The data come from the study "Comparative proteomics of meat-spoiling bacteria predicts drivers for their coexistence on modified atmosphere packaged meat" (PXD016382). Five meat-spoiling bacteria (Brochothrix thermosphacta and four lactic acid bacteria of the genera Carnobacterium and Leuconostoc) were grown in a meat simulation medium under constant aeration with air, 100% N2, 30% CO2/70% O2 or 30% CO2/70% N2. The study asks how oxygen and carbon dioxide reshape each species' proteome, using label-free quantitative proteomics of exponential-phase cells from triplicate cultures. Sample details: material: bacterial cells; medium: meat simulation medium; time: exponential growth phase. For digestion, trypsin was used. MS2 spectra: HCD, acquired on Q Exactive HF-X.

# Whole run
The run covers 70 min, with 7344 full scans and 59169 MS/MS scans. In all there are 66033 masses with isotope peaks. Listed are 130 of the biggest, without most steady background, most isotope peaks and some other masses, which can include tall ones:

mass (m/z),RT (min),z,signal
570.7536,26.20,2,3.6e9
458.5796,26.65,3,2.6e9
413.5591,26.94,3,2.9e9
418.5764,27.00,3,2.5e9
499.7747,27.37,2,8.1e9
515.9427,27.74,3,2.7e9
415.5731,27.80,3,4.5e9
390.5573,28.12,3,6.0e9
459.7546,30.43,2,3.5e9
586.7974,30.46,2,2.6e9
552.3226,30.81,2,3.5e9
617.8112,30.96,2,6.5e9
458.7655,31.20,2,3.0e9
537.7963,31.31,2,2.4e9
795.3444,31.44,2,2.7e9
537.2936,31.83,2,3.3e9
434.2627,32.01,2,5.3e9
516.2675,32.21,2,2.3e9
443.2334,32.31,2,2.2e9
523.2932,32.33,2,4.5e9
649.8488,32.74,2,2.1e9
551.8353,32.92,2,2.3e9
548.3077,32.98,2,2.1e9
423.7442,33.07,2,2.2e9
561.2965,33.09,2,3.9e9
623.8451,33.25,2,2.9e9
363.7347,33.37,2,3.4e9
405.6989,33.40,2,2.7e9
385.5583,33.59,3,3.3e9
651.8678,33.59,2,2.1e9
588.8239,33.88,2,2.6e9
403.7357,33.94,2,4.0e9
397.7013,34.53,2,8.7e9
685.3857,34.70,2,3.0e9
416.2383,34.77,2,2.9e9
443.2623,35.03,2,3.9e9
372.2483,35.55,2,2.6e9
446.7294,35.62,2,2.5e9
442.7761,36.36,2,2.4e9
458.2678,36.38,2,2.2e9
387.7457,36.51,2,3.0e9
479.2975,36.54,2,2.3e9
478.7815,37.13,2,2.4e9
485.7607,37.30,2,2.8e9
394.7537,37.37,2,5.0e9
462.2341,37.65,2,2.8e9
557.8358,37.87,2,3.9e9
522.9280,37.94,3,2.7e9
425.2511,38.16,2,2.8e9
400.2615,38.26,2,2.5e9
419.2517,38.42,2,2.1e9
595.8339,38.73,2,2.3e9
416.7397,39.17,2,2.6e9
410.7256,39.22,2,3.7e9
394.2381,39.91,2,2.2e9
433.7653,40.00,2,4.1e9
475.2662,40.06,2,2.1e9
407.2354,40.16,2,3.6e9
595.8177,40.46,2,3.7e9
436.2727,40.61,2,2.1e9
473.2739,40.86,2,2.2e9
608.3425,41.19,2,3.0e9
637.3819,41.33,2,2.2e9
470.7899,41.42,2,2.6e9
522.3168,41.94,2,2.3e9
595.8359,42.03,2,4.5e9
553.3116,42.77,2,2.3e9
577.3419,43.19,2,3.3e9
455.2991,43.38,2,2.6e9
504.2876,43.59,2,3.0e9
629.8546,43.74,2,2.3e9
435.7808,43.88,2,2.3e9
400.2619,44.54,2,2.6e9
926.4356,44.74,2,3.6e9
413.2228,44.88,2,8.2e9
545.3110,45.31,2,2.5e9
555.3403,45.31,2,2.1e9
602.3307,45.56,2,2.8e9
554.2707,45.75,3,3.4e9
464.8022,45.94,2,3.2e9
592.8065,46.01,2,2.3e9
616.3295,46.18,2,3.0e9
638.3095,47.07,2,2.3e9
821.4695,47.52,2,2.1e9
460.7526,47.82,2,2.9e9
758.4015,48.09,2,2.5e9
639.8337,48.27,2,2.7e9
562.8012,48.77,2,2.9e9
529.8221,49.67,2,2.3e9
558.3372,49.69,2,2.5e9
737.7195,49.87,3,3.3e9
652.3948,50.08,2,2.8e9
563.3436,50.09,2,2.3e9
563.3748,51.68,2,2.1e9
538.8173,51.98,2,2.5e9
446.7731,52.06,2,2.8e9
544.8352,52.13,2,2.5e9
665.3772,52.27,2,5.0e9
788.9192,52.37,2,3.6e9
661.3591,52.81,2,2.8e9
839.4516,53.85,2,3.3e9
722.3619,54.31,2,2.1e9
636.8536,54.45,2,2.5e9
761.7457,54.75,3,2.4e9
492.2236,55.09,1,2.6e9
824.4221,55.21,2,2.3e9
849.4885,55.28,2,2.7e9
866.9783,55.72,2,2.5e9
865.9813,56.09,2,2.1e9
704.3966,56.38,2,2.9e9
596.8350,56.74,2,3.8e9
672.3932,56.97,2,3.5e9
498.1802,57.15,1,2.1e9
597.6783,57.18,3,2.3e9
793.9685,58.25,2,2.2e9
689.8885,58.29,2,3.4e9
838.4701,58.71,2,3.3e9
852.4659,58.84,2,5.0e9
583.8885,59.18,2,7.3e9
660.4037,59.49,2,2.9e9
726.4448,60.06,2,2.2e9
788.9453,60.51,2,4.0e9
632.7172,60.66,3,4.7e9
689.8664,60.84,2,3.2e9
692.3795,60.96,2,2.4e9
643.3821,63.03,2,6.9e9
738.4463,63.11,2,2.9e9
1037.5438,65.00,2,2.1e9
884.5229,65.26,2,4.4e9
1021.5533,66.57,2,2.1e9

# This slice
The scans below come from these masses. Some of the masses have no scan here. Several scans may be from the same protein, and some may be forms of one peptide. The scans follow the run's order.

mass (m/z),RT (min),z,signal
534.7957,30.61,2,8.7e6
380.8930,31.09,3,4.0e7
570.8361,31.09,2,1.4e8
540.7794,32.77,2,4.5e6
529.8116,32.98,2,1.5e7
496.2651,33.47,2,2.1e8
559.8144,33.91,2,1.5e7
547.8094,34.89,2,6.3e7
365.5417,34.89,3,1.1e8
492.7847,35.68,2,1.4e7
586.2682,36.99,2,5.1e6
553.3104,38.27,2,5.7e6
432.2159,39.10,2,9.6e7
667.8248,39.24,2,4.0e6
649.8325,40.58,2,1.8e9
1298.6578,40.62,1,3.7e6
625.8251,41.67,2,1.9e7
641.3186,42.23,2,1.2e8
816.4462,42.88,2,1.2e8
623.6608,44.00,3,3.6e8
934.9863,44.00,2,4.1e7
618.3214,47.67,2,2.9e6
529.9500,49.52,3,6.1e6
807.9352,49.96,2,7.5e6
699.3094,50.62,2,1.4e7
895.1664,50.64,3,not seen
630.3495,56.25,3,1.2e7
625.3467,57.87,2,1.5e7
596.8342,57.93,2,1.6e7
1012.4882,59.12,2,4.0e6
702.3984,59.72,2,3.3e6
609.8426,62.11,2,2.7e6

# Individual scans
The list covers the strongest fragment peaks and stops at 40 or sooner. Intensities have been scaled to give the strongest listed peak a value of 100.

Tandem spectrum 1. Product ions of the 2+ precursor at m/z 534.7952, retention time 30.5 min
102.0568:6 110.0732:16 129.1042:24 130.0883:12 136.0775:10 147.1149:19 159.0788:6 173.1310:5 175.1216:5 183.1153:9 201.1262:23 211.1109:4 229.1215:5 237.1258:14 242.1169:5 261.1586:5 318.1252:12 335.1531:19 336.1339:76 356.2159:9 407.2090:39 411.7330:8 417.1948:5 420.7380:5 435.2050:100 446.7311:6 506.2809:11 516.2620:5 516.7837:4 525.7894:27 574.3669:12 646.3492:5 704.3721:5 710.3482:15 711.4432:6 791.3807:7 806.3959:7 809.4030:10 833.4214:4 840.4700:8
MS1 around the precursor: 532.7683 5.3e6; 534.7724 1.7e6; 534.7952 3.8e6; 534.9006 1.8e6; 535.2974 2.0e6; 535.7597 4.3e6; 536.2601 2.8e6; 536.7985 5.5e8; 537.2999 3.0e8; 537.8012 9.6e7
Rank 1: EVEHSLNIK
Confidence: very strong
Source protein: Antitermination protein BlgG (CNY62_04790, A0A1D2KK67)
Fragment annotation:
y1	147.1149
y5	574.3669
y6^2	356.2159
y7	840.4700
y7^2	420.7380
b2	229.1215
y1-H2O	129.1042
y1-NH3	130.0883
y7-H2O^2	411.7330
b2-H2O	211.1109
b7-H2O	791.3807
a1	102.0568
a2	201.1262
precursor-H2O^2	525.7894
imm. H	110.0732

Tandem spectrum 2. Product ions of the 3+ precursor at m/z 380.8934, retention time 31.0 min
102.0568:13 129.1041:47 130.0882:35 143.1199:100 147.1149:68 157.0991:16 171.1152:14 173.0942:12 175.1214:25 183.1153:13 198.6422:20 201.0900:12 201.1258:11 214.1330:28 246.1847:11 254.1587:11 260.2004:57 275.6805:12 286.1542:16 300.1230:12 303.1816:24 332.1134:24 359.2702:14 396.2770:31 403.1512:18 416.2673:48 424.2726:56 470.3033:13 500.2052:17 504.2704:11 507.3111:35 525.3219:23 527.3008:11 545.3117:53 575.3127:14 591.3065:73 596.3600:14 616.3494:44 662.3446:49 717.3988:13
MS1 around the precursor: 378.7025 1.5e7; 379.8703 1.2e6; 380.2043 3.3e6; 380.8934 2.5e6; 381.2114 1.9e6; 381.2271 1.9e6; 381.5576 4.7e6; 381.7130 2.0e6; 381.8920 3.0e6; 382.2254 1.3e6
Rank 1: RGPITAEIQR
Confidence: very strong
Source protein: D-alanine aminotransferase (dat, A0A1D2L7U6)
Fragment annotation:
y1	175.1214
y2	303.1816
y3	416.2673
y4	545.3117
y5	616.3494
y6	717.3988
b2	214.1330
b4	424.2726
b5	525.3219
b6	596.3600
y2-NH3	286.1542
y4-H2O	527.3008
b5-H2O	507.3111
b5-H2O^2	254.1587
a4	396.2770
imm. E	102.0568

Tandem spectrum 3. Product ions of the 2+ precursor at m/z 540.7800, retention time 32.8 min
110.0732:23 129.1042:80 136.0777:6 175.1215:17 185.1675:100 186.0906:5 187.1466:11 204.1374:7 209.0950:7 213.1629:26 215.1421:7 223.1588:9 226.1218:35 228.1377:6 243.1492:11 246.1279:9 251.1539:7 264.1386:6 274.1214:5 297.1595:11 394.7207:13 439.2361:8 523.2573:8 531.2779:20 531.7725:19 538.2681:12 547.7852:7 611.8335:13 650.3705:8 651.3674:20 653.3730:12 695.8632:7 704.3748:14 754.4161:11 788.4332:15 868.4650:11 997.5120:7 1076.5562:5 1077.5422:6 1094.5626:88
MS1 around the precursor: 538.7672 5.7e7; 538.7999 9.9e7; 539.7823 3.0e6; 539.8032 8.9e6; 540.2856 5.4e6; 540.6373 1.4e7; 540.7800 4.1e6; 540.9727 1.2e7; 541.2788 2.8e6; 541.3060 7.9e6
Rank 1: SDVQLGYNGK
Confidence: very weak
Source protein: Phosphocarrier protein HPr (ptsH, A0A1D2KKG1), if the peptide is right
Fragment annotation:
y2	204.1374
y5	538.2681
precursor-H2O^2	531.7725
imm. Y	136.0777

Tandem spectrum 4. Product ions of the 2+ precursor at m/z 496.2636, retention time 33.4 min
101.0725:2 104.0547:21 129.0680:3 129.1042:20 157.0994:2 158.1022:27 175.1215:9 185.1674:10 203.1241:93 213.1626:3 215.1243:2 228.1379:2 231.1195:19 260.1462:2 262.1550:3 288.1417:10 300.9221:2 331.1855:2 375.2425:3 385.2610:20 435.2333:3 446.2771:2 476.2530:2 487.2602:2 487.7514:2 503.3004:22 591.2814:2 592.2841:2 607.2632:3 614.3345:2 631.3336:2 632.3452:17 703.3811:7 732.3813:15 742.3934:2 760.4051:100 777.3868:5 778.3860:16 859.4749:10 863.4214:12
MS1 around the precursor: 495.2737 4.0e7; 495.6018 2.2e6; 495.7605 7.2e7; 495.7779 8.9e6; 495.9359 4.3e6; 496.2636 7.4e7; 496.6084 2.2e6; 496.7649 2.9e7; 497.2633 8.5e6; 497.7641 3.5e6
Rank 1: KMTMDPIR
Confidence: strong
Source protein: Large ribosomal subunit protein bL9 (rplI, A0A1D2L124)
Fragment annotation:
y1	175.1215
y3	385.2610
y5	631.3336
y6	732.3813
y7	863.4214
b2	260.1462
b5	607.2632
precursor-H2O^2	487.2602
precursor-NH3^2	487.7514
imm. M	104.0547
Further peaks fit a co-eluting peptide: MVGAEGALSR (2+, m/z 495.76): b2 231.1195, y2 262.1550, b3 288.1417, y3 375.2425, y4 446.2771, y5 503.3004, y6 632.3452, y7 703.3811, y8 760.4051, y9 859.4749

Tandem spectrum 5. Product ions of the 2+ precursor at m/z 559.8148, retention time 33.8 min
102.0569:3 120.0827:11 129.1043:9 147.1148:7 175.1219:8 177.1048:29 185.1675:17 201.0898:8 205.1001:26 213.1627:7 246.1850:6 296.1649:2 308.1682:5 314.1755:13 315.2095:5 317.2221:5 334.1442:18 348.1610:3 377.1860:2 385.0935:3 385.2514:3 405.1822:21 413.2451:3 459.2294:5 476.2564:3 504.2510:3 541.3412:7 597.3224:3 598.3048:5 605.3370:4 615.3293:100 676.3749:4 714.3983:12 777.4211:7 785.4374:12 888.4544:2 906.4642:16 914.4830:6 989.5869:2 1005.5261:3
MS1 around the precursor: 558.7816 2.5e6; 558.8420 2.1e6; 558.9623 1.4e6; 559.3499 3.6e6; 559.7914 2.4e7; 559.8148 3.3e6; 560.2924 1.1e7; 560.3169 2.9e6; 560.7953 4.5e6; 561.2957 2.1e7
Rank 1: IVETASEITR
Confidence: very strong
Source protein: Antitermination protein BlgG (CNY62_04790, A0A1D2KK67)
Fragment annotation:
y1	175.1219
y5	605.3370
y6	676.3749
y7	777.4211
y8	906.4642
y9	1005.5261
b2	213.1627
y8-H2O	888.4544
a2	185.1675
imm. E	102.0569
Further peaks fit a co-eluting peptide: GFEAVPTQNR (2+, m/z 559.79): b2 205.1001, b3 334.1442, b4 405.1822, b5 504.2510, y5 615.3293, y6 714.3983, y7 785.4374, y8 914.4830

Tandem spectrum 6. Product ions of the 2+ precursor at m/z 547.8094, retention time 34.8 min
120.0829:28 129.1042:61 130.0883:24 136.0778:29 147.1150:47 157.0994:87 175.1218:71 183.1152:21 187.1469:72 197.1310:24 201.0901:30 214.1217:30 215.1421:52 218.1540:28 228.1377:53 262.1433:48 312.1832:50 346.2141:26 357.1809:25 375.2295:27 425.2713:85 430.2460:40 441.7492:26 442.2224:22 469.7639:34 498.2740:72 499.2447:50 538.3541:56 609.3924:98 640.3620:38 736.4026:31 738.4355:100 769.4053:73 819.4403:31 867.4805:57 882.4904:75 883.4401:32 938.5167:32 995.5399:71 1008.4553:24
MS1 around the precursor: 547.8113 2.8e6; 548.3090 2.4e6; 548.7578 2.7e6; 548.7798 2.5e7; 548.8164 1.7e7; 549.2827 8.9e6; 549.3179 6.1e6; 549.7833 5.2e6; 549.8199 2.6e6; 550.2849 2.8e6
Rank 1: VGAEEAILHR
Confidence: very strong
Source protein: D-alanine aminotransferase (dat, A0A1D2L7U6)
Fragment annotation:
y1	175.1218
y2	312.1832
y3	425.2713
y4	538.3541
y5	609.3924
y6	738.4355
y7	867.4805
y8	938.5167
y8^2	469.7639
y9	995.5399
y9^2	498.2740
b2	157.0994
b3	228.1377
b4	357.1809
a2	129.1042
int. AE	201.0901

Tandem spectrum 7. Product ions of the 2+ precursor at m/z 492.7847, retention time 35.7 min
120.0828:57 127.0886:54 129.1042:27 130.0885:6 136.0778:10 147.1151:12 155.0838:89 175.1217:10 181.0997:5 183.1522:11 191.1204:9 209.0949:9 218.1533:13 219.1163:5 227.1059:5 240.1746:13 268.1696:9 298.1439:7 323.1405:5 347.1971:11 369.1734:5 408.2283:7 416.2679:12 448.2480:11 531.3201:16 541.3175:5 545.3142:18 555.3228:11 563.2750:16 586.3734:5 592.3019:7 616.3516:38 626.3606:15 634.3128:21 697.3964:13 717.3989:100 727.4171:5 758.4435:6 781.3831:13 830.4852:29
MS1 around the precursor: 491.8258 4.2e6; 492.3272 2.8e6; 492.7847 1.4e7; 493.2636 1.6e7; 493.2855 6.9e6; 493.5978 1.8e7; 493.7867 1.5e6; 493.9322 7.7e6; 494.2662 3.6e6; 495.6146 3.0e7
Relative to scan 2, the neutral mass is about 156.10 Da lighter. Recurring here: that scan's y1, y3, y4, y5 and y6. Moved by the same mass: scan 2's b4 to 268.1696 (b3 here).
Rank 1: GPITAEIQR
Confidence: very strong
Source protein: D-alanine aminotransferase (dat, A0A1D2L7U6)
Fragment annotation:
y1	175.1217
y3	416.2679
y4	545.3142
y5	616.3516
y6	717.3989
y7	830.4852
b2	155.0838
b3	268.1696
a2	127.0886
a3	240.1746
Further peaks fit a co-eluting peptide: KVTPEAAFADTEAK (3+, m/z 493.26): y1 147.1151, y2 218.1533, y3 347.1971, y4 448.2480, b5 555.3228, y5 563.2750, b6 626.3606, y6 634.3128, b7 697.3964, y7 781.3831

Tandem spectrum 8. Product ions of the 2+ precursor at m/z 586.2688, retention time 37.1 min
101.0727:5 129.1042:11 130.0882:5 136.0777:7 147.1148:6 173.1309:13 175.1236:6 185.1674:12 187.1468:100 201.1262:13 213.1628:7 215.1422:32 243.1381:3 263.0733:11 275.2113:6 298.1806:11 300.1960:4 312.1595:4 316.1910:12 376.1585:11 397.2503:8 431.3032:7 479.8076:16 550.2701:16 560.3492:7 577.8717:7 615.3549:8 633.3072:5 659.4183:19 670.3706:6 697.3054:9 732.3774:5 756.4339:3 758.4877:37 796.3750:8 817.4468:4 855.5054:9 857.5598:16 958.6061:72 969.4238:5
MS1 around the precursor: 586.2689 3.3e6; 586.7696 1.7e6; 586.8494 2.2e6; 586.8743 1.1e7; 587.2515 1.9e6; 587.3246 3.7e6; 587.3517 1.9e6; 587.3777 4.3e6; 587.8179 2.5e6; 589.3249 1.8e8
Rank 1: M[Oxidation]DLVM[Oxidation]PYDR
Confidence: strong
Source protein: D-alanine aminotransferase (dat, A0A1D2L7U6)
Fragment annotation:
y1	175.1236
y4	550.2701
y5	697.3054
y6	796.3750
b2	263.0733
b3	376.1585
y5-CH4SO	633.3072
y6-CH4SO	732.3774
b3-CH4SO	312.1595
imm. Y	136.0777
Further peaks fit a co-eluting peptide: TITVVVEGVKK (2+, m/z 586.87): y1 147.1148, b2 215.1422, y2 275.2113, b3 316.1910, y4 431.3032, y5 560.3492, y6 659.4183, y7 758.4877, y8 857.5598, y9 958.6061

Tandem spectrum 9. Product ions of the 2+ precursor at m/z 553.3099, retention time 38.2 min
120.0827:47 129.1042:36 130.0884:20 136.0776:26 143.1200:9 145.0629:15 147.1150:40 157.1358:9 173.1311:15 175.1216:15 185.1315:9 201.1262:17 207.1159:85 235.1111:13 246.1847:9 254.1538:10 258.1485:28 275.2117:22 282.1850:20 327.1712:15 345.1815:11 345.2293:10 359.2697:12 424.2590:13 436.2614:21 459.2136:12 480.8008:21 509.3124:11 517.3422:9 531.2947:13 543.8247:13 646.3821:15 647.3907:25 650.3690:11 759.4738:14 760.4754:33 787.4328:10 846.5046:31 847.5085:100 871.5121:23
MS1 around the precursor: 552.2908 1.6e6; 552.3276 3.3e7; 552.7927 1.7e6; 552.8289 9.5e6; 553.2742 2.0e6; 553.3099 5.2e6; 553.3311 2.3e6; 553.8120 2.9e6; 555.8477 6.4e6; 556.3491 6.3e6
Rank 1: SFNNNAVLVK
Confidence: strong
Source protein: Antitermination protein BlgG (CNY62_04790, A0A1D2KK67)
Fragment annotation:
y1	147.1150
y2	246.1847
y3	359.2697
y8	871.5121
y8^2	436.2614
b2	235.1111
y1-H2O	129.1042
y1-NH3	130.0884
a2	207.1159
imm. F	120.0827

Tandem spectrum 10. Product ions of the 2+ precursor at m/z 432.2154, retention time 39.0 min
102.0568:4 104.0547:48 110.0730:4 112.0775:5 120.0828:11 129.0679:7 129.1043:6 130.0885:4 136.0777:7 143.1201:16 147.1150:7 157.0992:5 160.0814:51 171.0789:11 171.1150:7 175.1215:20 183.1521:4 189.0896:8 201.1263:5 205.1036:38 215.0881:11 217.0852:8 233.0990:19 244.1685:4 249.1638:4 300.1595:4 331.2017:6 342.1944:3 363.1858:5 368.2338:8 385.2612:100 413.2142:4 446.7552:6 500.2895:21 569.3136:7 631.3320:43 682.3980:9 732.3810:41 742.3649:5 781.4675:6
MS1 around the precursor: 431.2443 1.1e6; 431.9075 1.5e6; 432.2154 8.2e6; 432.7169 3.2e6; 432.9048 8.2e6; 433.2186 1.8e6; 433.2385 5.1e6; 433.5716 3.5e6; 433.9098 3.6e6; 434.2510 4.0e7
Against scan 4, the neutral mass is about 128.10 Da lighter. The peaks in common include scan 4's y1, y3, y5 and y6.
Rank 1: MTMDPIR
Confidence: very strong
Source protein: Large ribosomal subunit protein bL9 (rplI, A0A1D2L124)
Fragment annotation:
y1	175.1215
y3	385.2612
y4	500.2895
y5	631.3320
y6	732.3810
b2	233.0990
y3-NH3	368.2338
b2-H2O	215.0881
a2	205.1036
imm. M	104.0547
Further peaks fit a co-eluting peptide: TDGIEVLTHSPK (3+, m/z 432.91): y1 147.1150, b2 217.0852, y2 244.1685, y3 331.2017, y5 569.3136, y6 682.3980, y7 781.4675

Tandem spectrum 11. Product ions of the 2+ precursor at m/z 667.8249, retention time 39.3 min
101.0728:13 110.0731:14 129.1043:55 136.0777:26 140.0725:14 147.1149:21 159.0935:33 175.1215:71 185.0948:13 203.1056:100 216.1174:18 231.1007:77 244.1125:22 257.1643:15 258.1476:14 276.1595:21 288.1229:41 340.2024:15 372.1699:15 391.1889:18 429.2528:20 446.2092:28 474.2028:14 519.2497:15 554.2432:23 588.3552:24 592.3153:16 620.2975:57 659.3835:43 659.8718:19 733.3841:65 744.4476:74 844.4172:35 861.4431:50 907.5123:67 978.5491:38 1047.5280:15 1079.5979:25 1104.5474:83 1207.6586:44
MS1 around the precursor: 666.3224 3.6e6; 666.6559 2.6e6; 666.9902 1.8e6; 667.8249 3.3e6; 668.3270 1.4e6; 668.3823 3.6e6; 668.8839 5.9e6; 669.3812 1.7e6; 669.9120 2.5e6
Rank 1: TEGWQLTQDEK
Confidence: very strong
Source protein: Antitermination protein BlgG (CNY62_04790, A0A1D2KK67)
Fragment annotation:
y1	147.1149
y2	276.1595
y3	391.1889
y4	519.2497
y5	620.2975
y6	733.3841
y7	861.4431
y8	1047.5280
y9	1104.5474
b2	231.1007
b3	288.1229
b4	474.2028
y1-H2O	129.1043
y2-H2O	258.1476
y7-NH3	844.4172
a2	203.1056
a4	446.2092
int. GW-CO	216.1174
int. GW	244.1125
int. GWQ	372.1699
imm. Q	101.0728
imm. W	159.0935
Further peaks fit a co-eluting peptide: KGATAYGVASALAR (2+, m/z 668.38): y1 175.1215, b3 257.1643, b5 429.2528, y6 588.3552, b6 592.3153, y8 744.4476, y9 907.5123, y10 978.5491, y11 1079.5979, y13 1207.6586

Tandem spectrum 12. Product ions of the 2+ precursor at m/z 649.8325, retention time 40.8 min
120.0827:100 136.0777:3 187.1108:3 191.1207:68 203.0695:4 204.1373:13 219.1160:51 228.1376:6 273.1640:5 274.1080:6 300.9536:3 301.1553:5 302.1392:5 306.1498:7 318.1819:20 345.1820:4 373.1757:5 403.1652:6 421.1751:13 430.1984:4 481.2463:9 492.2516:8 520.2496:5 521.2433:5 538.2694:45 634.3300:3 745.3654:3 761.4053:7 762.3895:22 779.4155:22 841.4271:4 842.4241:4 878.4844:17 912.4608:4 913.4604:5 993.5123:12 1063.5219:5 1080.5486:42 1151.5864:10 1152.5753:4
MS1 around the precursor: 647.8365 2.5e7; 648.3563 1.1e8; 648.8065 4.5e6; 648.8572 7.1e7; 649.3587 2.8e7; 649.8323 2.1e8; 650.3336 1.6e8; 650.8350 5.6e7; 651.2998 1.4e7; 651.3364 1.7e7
Rank 1: FASDVQLGYNGK
Confidence: very strong
Source protein: Phosphocarrier protein HPr (ptsH, A0A1D2KKG1)
Fragment annotation:
y2	204.1373
y3	318.1819
y4	481.2463
y5	538.2694
y7	779.4155
y8	878.4844
y9	993.5123
y10	1080.5486
y11	1151.5864
b2	219.1160
b3	306.1498
b4	421.1751
b5	520.2496
y2-NH3	187.1108
y3-NH3	301.1553
y5-NH3	521.2433
y6-NH3	634.3300
y7-NH3	762.3895
y10-NH3	1063.5219
b4-H2O	403.1652
a2	191.1207
a5	492.2516
int. SD	203.0695
int. VQ	228.1376
int. ASD	274.1080
int. SDV	302.1392
int. ASDV	373.1757
int. SDVQ	430.1984
imm. F	120.0827
imm. Y	136.0777

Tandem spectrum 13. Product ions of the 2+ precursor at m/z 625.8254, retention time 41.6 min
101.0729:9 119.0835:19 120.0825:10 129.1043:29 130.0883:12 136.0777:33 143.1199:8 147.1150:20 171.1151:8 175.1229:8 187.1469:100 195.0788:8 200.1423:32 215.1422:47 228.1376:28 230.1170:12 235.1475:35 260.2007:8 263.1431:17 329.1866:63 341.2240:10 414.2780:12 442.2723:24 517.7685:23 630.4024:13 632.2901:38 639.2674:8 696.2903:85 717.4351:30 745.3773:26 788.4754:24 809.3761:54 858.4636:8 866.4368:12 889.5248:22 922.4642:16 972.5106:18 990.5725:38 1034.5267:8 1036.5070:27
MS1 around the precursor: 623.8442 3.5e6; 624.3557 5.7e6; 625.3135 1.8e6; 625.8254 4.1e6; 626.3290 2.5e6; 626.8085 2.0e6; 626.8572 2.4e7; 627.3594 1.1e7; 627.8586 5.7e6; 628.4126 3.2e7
Rank 1: TLNLIGNC[Carbamidomethyl]M[Oxidation]AK
Confidence: very strong
Source protein: D-alanine aminotransferase (dat, A0A1D2L7U6)
Fragment annotation:
y1	147.1150
y5	639.2674
y6	696.2903
y7	809.3761
y8	922.4642
y9	1036.5070
b2	215.1422
b3	329.1866
b4	442.2723
y1-H2O	129.1043
y1-NH3	130.0883
y2-H2O	200.1423
y6-CH4SO	632.2901
y7-CH4SO	745.3773
y8-CH4SO	858.4636
y9-CH4SO	972.5106
a2	187.1469
a4	414.2780
int. IG-CO	143.1199
int. IG	171.1151
int. LN	228.1376
int. LNL	341.2240

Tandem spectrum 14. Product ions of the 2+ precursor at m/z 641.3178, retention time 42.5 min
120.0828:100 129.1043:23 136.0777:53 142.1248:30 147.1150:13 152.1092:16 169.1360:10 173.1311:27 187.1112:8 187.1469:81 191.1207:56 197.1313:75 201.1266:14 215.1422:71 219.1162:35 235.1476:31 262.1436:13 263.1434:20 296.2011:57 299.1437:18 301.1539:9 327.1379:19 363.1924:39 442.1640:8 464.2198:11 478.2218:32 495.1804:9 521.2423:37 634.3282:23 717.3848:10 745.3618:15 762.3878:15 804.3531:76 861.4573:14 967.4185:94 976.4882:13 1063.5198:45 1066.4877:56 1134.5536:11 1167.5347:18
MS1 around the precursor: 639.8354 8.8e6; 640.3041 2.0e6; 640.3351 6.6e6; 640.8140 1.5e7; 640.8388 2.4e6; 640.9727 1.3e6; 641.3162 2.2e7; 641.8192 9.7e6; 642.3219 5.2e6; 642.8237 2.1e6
Compared with scan 12, this peptide measures about 17.03 Da lighter. The peaks in common include scan 12's b2. Shifted by that mass: that scan's y3 to 301.1539, y4 to 464.2198, y5 to 521.2423, y7 to 762.3878, y8 to 861.4573.
Rank 1: FASDVQLGYN[Ammonia-loss]GK
Confidence: moderate
Source protein: Phosphocarrier protein HPr (ptsH, A0A1D2KKG1), if the peptide is right
Fragment annotation:
y1	147.1150
y3	301.1539
y4	464.2198
y5	521.2423
y6	634.3282
y7	762.3878
y8	861.4573
y9	976.4882
y10	1063.5198
y11	1134.5536
b2	219.1162
y1-H2O	129.1043
y2-NH3	187.1112
y7-NH3	745.3618
a2	191.1207
imm. F	120.0828
imm. Y	136.0777

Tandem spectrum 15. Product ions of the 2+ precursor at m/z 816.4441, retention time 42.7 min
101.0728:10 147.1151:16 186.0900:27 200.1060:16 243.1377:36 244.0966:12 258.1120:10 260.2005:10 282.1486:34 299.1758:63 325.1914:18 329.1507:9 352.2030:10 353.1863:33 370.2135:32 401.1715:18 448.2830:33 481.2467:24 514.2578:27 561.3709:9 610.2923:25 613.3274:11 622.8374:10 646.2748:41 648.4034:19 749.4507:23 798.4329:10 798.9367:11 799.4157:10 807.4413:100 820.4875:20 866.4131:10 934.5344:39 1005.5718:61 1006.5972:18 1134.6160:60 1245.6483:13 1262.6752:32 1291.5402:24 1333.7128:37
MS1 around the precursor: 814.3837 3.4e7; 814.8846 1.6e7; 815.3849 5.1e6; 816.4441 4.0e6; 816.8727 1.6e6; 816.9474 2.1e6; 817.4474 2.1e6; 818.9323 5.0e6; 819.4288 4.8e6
Rank 1: QGLAQEANATSISTLK
Confidence: very strong
Source protein: Large ribosomal subunit protein bL9 (rplI, A0A1D2L124)
Fragment annotation:
y1	147.1151
y2	260.2005
y4	448.2830
y5	561.3709
y6	648.4034
y7	749.4507
y8	820.4875
y9	934.5344
y10	1005.5718
y11	1134.6160
y12	1262.6752
y13	1333.7128
b2	186.0900
b3	299.1758
b4	370.2135
y12-NH3	1245.6483
y12-H2O^2	622.8374
b3-NH3	282.1486
b4-H2O	352.2030
b4-NH3	353.1863
b5-NH3	481.2467
b6-NH3	610.2923
b9-NH3	866.4131
a1	101.0728
precursor-H2O^2	807.4413
int. AQ	200.1060
int. QE	258.1120
int. AQE	329.1507

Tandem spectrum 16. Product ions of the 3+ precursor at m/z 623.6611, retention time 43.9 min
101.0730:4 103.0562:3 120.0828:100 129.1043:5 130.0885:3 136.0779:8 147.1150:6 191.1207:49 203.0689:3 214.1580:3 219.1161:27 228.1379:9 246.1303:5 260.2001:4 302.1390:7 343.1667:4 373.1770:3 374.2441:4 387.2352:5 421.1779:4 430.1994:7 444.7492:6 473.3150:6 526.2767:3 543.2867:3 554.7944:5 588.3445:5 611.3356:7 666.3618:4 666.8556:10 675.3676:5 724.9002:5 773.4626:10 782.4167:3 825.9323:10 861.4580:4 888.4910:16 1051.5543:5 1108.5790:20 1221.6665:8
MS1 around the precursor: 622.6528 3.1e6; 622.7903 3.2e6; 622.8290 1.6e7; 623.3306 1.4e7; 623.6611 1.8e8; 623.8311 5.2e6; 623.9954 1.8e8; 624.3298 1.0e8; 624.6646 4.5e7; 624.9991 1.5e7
Against scan 12, this peptide measures about 570.31 Da heavier. Recurring here: that scan's b2 and b4. Shifted by that mass: scan 12's y3 to 888.4910 (y8 here), y4 to 1051.5543 (y9 here), y5 to 1108.5790 (y10 here).
Rank 1: FASDVQLGYN[Deamidated]GKDVNLK
Confidence: very strong
Source protein: Phosphocarrier protein HPr (ptsH, A0A1D2KKG1)
Fragment annotation:
y1	147.1150
y2	260.2001
y3	374.2441
y4	473.3150
y5	588.3445
y7	773.4626
y7^2	387.2352
y8	888.4910
y8^2	444.7492
y9	1051.5543
y9^2	526.2767
y10	1108.5790
y10^2	554.7944
y11	1221.6665
y11^2	611.3356
y12^2	675.3676
y13^2	724.9002
y14^2	782.4167
y15^2	825.9323
y16^2	861.4580
b2	219.1161
b4	421.1779
y1-H2O	129.1043
y1-NH3	130.0885
y12-H2O^2	666.3618
y12-NH3^2	666.8556
a2	191.1207
int. SD	203.0689
int. VQ	228.1379
int. SDV	302.1390
int. DVQ	343.1667
int. ASDV	373.1770
int. SDVQ	430.1994
imm. Q	101.0730
imm. F	120.0828
imm. Y	136.0779

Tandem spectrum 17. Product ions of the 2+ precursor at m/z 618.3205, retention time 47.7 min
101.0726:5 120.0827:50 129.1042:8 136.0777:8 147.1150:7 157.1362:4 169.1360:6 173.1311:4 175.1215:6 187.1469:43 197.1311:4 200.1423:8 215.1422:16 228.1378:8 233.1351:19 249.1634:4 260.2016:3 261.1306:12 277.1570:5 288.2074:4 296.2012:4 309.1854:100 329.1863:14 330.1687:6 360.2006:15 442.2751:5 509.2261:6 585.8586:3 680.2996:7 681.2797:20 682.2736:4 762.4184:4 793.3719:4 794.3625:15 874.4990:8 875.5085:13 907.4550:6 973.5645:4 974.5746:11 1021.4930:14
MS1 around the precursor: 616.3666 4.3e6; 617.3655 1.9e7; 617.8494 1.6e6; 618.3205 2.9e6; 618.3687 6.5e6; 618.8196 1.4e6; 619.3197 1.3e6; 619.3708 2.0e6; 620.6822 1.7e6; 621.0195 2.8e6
Compared with scan 13, this peptide measures about 15.01 Da lighter. Shared peaks include scan 13's b2, b3, b4 and y1. Shifted by that mass: scan 13's y6 to 681.2797, y7 to 794.3625, y8 to 907.4550, y9 to 1021.4930.
Rank 1: TLNLIGN[Deamidated]C[Carbamidomethyl]MAK
Confidence: very strong
Source protein: D-alanine aminotransferase (dat, A0A1D2L7U6)
Fragment annotation:
y1	147.1150
y4	509.2261
y6	681.2797
y7	794.3625
y8	907.4550
y9	1021.4930
b2	215.1422
b3	329.1863
b4	442.2751
y1-H2O	129.1042
y2-H2O	200.1423
b2-H2O	197.1311
a2	187.1469

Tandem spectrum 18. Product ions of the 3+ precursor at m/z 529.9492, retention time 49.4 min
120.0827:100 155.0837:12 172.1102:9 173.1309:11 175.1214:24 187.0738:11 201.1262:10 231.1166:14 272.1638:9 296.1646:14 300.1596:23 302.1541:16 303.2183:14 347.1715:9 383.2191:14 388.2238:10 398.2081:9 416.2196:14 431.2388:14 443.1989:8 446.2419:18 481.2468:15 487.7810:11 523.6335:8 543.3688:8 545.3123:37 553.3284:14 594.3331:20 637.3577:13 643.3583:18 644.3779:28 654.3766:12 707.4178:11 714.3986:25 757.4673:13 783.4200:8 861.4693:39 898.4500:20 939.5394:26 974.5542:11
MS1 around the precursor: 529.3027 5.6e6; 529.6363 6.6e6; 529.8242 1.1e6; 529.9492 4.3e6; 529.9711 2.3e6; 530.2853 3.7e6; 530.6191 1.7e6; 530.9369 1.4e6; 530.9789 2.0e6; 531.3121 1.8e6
Rank 1: QTFTVIDETGIHAR
Confidence: strong
Source protein: Phosphocarrier protein HPr (ptsH, A0A1D2KKG1)
Fragment annotation:
y1	175.1214
y3	383.2191
y5	553.3284
y6	654.3766
y7	783.4200
y8	898.4500
int. TGI	272.1638
imm. F	120.0827

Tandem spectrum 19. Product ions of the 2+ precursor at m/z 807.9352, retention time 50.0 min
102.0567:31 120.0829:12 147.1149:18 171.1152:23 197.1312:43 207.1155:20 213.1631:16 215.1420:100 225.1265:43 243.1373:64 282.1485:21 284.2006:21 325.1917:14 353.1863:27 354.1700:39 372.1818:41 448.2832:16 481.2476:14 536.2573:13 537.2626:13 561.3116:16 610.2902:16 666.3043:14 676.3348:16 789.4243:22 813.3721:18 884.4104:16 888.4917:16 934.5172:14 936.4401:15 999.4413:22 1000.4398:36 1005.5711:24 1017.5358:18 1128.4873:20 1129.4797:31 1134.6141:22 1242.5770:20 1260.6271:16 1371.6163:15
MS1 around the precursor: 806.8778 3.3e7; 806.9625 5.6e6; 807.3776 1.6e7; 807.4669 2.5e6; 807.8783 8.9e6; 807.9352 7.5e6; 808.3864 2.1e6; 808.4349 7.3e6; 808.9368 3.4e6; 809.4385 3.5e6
Compared with scan 15, this peptide measures about 17.02 Da lighter. Shared peaks include scan 15's y1, y4, y10 and y11. Moved by the same mass: scan 15's b4 to 353.1863.
Rank 1: [Gln->pyro-Glu]-QGLAQEANATSISTLK
Confidence: strong
Source protein: Large ribosomal subunit protein bL9 (rplI, A0A1D2L124)
Fragment annotation:
y1	147.1149
y4	448.2832
y10	1005.5711
y11	1134.6141
b3	282.1485
b4	353.1863
b5	481.2476
b6	610.2902
a4	325.1917
imm. E	102.0567

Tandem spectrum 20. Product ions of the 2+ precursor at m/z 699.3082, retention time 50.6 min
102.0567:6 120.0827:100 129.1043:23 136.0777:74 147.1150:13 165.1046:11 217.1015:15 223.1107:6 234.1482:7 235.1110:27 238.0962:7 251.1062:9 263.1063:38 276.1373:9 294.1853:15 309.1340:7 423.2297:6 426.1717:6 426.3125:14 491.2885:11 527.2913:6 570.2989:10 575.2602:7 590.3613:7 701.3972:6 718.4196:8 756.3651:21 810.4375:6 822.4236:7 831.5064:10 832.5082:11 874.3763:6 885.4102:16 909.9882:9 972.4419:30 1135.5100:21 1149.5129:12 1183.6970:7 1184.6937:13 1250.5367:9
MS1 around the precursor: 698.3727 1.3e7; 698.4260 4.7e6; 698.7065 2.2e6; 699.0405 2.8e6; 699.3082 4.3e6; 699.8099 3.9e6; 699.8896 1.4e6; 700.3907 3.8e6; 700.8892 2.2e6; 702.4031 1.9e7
Rank 1: FDYSEGEFEFK
Confidence: very strong
Source protein: Histidine phosphatase family protein (BTBSAS_20032, A0A1D2LYI1)
Fragment annotation:
y1	147.1150
y2	294.1853
y3	423.2297
y4	570.2989
y6	756.3651
y7	885.4102
y8	972.4419
y9	1135.5100
y10	1250.5367
b2	263.1063
b3	426.1717
y1-H2O	129.1043
a2	235.1110
int. YS-CO	223.1107
int. YS	251.1062
imm. E	102.0567
imm. F	120.0827
imm. Y	136.0777
Further peaks fit a co-eluting peptide: FQSDREVGNDILQVSGLSK (3+, m/z 698.04): y2 234.1482, b2 276.1373, y5 491.2885, y6 590.3613, y7 718.4196, y8 831.5064

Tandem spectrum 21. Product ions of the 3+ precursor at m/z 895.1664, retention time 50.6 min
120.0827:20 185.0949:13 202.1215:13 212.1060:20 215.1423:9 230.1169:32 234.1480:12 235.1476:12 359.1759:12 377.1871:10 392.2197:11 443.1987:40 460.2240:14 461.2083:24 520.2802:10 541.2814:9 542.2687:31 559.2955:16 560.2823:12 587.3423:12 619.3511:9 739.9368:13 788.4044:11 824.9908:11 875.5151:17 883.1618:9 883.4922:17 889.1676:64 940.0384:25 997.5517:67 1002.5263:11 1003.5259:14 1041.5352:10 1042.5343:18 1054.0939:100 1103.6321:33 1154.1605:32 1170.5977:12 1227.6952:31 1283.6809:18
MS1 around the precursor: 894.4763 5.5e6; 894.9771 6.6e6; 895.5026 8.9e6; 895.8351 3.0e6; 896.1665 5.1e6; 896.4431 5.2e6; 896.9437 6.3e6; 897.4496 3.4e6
Rank 1: QTFTVIDETGIHARPATLLVQSASK
Confidence: very strong
Source protein: Phosphocarrier protein HPr (ptsH, A0A1D2KKG1)
Fragment annotation:
y2	234.1480
y4	392.2197
y5	520.2802
y6	619.3511
y14^2	739.9368
y16^2	824.9908
y17^2	875.5151
y18^2	940.0384
y19^2	997.5517
y20^2	1054.0939
y21^2	1103.6321
y22^2	1154.1605
y23^2	1227.6952
b2	230.1169
b3	377.1871
b2-H2O	212.1060
b3-H2O	359.1759
b4-H2O	460.2240
b4-NH3	461.2083
b5-H2O	559.2955
b5-NH3	560.2823
a2	202.1215
precursor-H2O^3	889.1676
int. TL	215.1423
imm. F	120.0827

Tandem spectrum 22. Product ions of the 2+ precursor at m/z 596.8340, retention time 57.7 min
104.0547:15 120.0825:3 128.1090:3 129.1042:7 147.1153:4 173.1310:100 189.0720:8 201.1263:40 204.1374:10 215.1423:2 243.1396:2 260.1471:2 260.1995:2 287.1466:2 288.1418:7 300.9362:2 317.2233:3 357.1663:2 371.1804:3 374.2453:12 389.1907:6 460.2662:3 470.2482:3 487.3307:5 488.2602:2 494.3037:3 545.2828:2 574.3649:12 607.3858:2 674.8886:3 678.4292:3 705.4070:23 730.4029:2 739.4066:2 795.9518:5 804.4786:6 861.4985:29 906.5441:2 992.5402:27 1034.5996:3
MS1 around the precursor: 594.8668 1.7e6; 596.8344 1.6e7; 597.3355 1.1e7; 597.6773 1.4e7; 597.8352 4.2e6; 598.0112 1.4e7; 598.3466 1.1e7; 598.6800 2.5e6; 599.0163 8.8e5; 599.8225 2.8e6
Rank 1: SIMGVMSLGIGK
Confidence: very strong
Source protein: Phosphocarrier protein HPr (ptsH, A0A1D2KKG1)
Fragment annotation:
y1	147.1153
y2	204.1374
y3	317.2233
y4	374.2453
y5	487.3307
y6	574.3649
y7	705.4070
y8	804.4786
y9	861.4985
y10	992.5402
b2	201.1263
b4	389.1907
b5	488.2602
y1-H2O	129.1042
b4-H2O	371.1804
b5-H2O	470.2482
a2	173.1310
a5	460.2662
int. MG	189.0720
int. MGV	288.1418
imm. M	104.0547
Further peaks fit a co-eluting peptide: SLLEADKQDLALSFLK (3+, m/z 597.68): y2 260.1995, y4 494.3037, y5 607.3858, y6 678.4292, y8 906.5441, y9 1034.5996

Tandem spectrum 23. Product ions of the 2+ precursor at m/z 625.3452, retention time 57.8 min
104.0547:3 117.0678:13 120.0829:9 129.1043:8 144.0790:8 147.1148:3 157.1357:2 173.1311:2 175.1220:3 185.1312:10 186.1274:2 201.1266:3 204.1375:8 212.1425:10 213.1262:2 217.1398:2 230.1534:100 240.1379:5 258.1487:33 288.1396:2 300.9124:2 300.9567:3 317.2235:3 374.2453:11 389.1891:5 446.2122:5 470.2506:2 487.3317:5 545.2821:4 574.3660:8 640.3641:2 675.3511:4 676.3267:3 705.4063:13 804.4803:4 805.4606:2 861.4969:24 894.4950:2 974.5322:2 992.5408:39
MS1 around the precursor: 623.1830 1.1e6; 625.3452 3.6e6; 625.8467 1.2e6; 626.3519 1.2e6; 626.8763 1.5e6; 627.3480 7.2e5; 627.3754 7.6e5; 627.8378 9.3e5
Relative to scan 22, this peptide measures about 57.02 Da heavier. The peaks in common include scan 22's y3, y4, y5, y6, y7, y8, y9 and y10. Shifted by that mass: that scan's b2 to 258.1487, b4 to 446.2122, b5 to 545.2821.
Rank 1: [Carbamidomethyl]-SIMGVMSLGIGK
Confidence: moderate
Source protein: Phosphocarrier protein HPr (ptsH, A0A1D2KKG1), if the peptide is right
Fragment annotation:
y1	147.1148
y2	204.1375
y3	317.2235
y4	374.2453
y5	487.3317
y6	574.3660
y7	705.4063
y8	804.4803
y9	861.4969
y10	992.5408
b2	258.1487
b3	389.1891
b4	446.2122
b5	545.2821
b6	676.3267
y1-H2O	129.1043
y2-H2O	186.1274
y10-H2O	974.5322
b2-H2O	240.1379
a1	117.0678
a2	230.1534
int. SL-CO	173.1311
int. SL	201.1266
int. MGV	288.1396
imm. M	104.0547

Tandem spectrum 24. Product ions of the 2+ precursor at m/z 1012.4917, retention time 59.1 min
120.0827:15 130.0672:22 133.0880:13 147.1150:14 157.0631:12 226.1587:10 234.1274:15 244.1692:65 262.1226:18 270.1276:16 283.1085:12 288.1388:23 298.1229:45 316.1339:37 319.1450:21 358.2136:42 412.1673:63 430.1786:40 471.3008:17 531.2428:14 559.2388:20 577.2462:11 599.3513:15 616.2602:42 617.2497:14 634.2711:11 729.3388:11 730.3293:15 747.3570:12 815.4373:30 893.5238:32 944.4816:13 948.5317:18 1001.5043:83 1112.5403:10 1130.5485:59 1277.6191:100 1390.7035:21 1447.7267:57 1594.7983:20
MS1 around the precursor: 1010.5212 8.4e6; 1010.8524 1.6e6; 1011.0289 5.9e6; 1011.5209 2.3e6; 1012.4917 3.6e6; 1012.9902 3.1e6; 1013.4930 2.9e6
Rank 1: EWNFGLFEGESEQLNPK
Confidence: very strong
Source protein: Histidine phosphatase family protein (BTBSAS_20032, A0A1D2LYI1)
Fragment annotation:
y1	147.1150
y2	244.1692
y3	358.2136
y4	471.3008
y7	815.4373
y8	944.4816
y9	1001.5043
y10	1130.5485
y11	1277.6191
y12	1390.7035
y13	1447.7267
y14	1594.7983
b2	316.1339
b3	430.1786
b4	577.2462
b5	634.2711
b6	747.3570
y2-H2O	226.1587
y10-H2O	1112.5403
b2-H2O	298.1229
b3-H2O	412.1673
b4-H2O	559.2388
b5-H2O	616.2602
b5-NH3	617.2497
b6-H2O	729.3388
b6-NH3	730.3293
a2	288.1388
int. NF-CO	234.1274
int. NF	262.1226
int. NFG	319.1450
imm. F	120.0827

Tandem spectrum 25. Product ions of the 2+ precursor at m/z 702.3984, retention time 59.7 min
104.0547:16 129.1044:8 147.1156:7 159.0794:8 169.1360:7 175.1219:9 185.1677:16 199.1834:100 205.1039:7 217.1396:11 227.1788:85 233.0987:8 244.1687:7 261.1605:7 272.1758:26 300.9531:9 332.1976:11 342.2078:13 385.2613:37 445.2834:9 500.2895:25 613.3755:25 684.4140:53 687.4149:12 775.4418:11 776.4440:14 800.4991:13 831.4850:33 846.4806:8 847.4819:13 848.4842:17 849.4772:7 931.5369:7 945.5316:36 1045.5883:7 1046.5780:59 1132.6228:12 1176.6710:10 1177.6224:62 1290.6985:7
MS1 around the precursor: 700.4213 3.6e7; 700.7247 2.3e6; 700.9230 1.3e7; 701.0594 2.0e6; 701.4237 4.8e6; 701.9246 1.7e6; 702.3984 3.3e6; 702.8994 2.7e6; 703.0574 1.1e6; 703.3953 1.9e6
Rank 1: ILMTNFAIDLPR
Confidence: very strong
Source protein: Antitermination protein BlgG (CNY62_04790, A0A1D2KK67)
Fragment annotation:
y1	175.1219
y2	272.1758
y3	385.2613
y4	500.2895
y5	613.3755
y6	684.4140
y7	831.4850
y8	945.5316
y9	1046.5780
y10	1177.6224
y11	1290.6985
b2	227.1788
b10	1132.6228
a2	199.1834
int. MT-CO	205.1039
int. MT	233.0987
int. IDL	342.2078
imm. M	104.0547

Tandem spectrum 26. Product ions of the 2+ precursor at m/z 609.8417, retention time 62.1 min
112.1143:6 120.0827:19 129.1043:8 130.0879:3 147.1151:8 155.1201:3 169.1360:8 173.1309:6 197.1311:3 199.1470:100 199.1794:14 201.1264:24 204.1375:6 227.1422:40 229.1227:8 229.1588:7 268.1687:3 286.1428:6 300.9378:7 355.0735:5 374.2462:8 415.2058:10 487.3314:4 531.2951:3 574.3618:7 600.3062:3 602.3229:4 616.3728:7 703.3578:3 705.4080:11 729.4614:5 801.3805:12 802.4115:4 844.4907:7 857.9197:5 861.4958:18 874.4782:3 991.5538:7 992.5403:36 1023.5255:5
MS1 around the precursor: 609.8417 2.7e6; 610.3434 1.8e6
Relative to scan 22, the neutral mass is about 26.02 Da heavier. Shared peaks include scan 22's y1, y2, y4, y5, y6, y7, y9 and y10. Shifted by that mass: that scan's b2 to 227.1422, b4 to 415.2058.
Rank 1: [Delta:H(2)C(2)]-SIMGVMSLGIGK
Confidence: moderate
Source protein: Phosphocarrier protein HPr (ptsH, A0A1D2KKG1), if the peptide is right
Fragment annotation:
y1	147.1151
y2	204.1375
y4	374.2462
y5	487.3314
y6	574.3618
y7	705.4080
y9	861.4958
y10	992.5403
b2	227.1422
b4	415.2058
y1-H2O	129.1043
y1-NH3	130.0879
a2	199.1470
int. SL-CO	173.1309
int. SL	201.1264

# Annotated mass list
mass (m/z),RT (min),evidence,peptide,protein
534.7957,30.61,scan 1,EVEHSLNIK,Antitermination protein BlgG (A0A1D2KK67)
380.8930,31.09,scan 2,RGPITAEIQR,dat
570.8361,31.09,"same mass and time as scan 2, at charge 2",RGPITAEIQR,dat
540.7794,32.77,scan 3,SDVQLGYNGK (only a guess),"ptsH, if the peptide is right"
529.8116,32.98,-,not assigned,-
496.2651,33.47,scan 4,KMTMDPIR,rplI
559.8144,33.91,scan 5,IVETASEITR,Antitermination protein BlgG (A0A1D2KK67)
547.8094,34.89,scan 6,VGAEEAILHR,dat
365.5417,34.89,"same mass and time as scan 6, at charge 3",VGAEEAILHR,dat
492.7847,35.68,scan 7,GPITAEIQR,dat
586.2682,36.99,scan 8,M[Oxidation]DLVM[Oxidation]PYDR,dat
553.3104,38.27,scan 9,SFNNNAVLVK,Antitermination protein BlgG (A0A1D2KK67)
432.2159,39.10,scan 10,MTMDPIR,rplI
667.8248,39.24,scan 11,TEGWQLTQDEK,Antitermination protein BlgG (A0A1D2KK67)
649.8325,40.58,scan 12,FASDVQLGYNGK,ptsH
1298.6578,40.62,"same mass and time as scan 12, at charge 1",FASDVQLGYNGK,ptsH
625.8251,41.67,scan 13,TLNLIGNC[Carbamidomethyl]M[Oxidation]AK,dat
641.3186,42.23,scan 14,FASDVQLGYN[Ammonia-loss]GK (uncertain),"ptsH, if the peptide is right"
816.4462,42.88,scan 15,QGLAQEANATSISTLK,rplI
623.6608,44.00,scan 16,FASDVQLGYN[Deamidated]GKDVNLK,ptsH
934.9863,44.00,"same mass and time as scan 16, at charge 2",FASDVQLGYN[Deamidated]GKDVNLK,ptsH
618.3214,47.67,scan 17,TLNLIGN[Deamidated]C[Carbamidomethyl]MAK,dat
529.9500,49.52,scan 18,QTFTVIDETGIHAR,ptsH
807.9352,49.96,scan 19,[Gln->pyro-Glu]-QGLAQEANATSISTLK,rplI
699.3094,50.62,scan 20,FDYSEGEFEFK,Histidine phosphatase family protein (A0A1D2LYI1)
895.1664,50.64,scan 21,QTFTVIDETGIHARPATLLVQSASK,ptsH
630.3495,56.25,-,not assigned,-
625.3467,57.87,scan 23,[Carbamidomethyl]-SIMGVMSLGIGK (uncertain),"ptsH, if the peptide is right"
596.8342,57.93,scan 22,SIMGVMSLGIGK,ptsH
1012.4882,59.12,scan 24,EWNFGLFEGESEQLNPK,Histidine phosphatase family protein (A0A1D2LYI1)
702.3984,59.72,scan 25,ILMTNFAIDLPR,Antitermination protein BlgG (A0A1D2KK67)
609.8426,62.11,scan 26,[Delta:H(2)C(2)]-SIMGVMSLGIGK (uncertain),"ptsH, if the peptide is right"

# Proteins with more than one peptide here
- Scans 1, 5, 9, 11 and 25: 5 peptides of Antitermination protein BlgG (CNY62_04790, A0A1D2KK67). These scans cover residues 6-15, 71-89, 141-152 and 258-268 of its 284 residues.
- Scans 2, 6, 7, 8, 13 and 17: 5 peptides of D-alanine aminotransferase (dat, A0A1D2L7U6). These scans cover residues 58-66, 146-156, 162-171 and 261-270 of its 283 residues.
- Scans 4, 10, 15 and 19: 3 peptides of Large ribosomal subunit protein bL9 (rplI, A0A1D2L124). These scans cover residues 33-48 and 114-121 of its 148 residues.
- Scans 12, 16, 18, 21 and 22: 5 peptides of Phosphocarrier protein HPr (ptsH, A0A1D2KKG1). These scans cover residues 4-57 of its 88 residues. Scans 3, 14, 23 and 26 may belong here too.
- Scans 20 and 24: 2 peptides of Histidine phosphatase family protein (BTBSAS_20032, A0A1D2LYI1). These scans cover residues 82-98 and 176-186 of its 193 residues.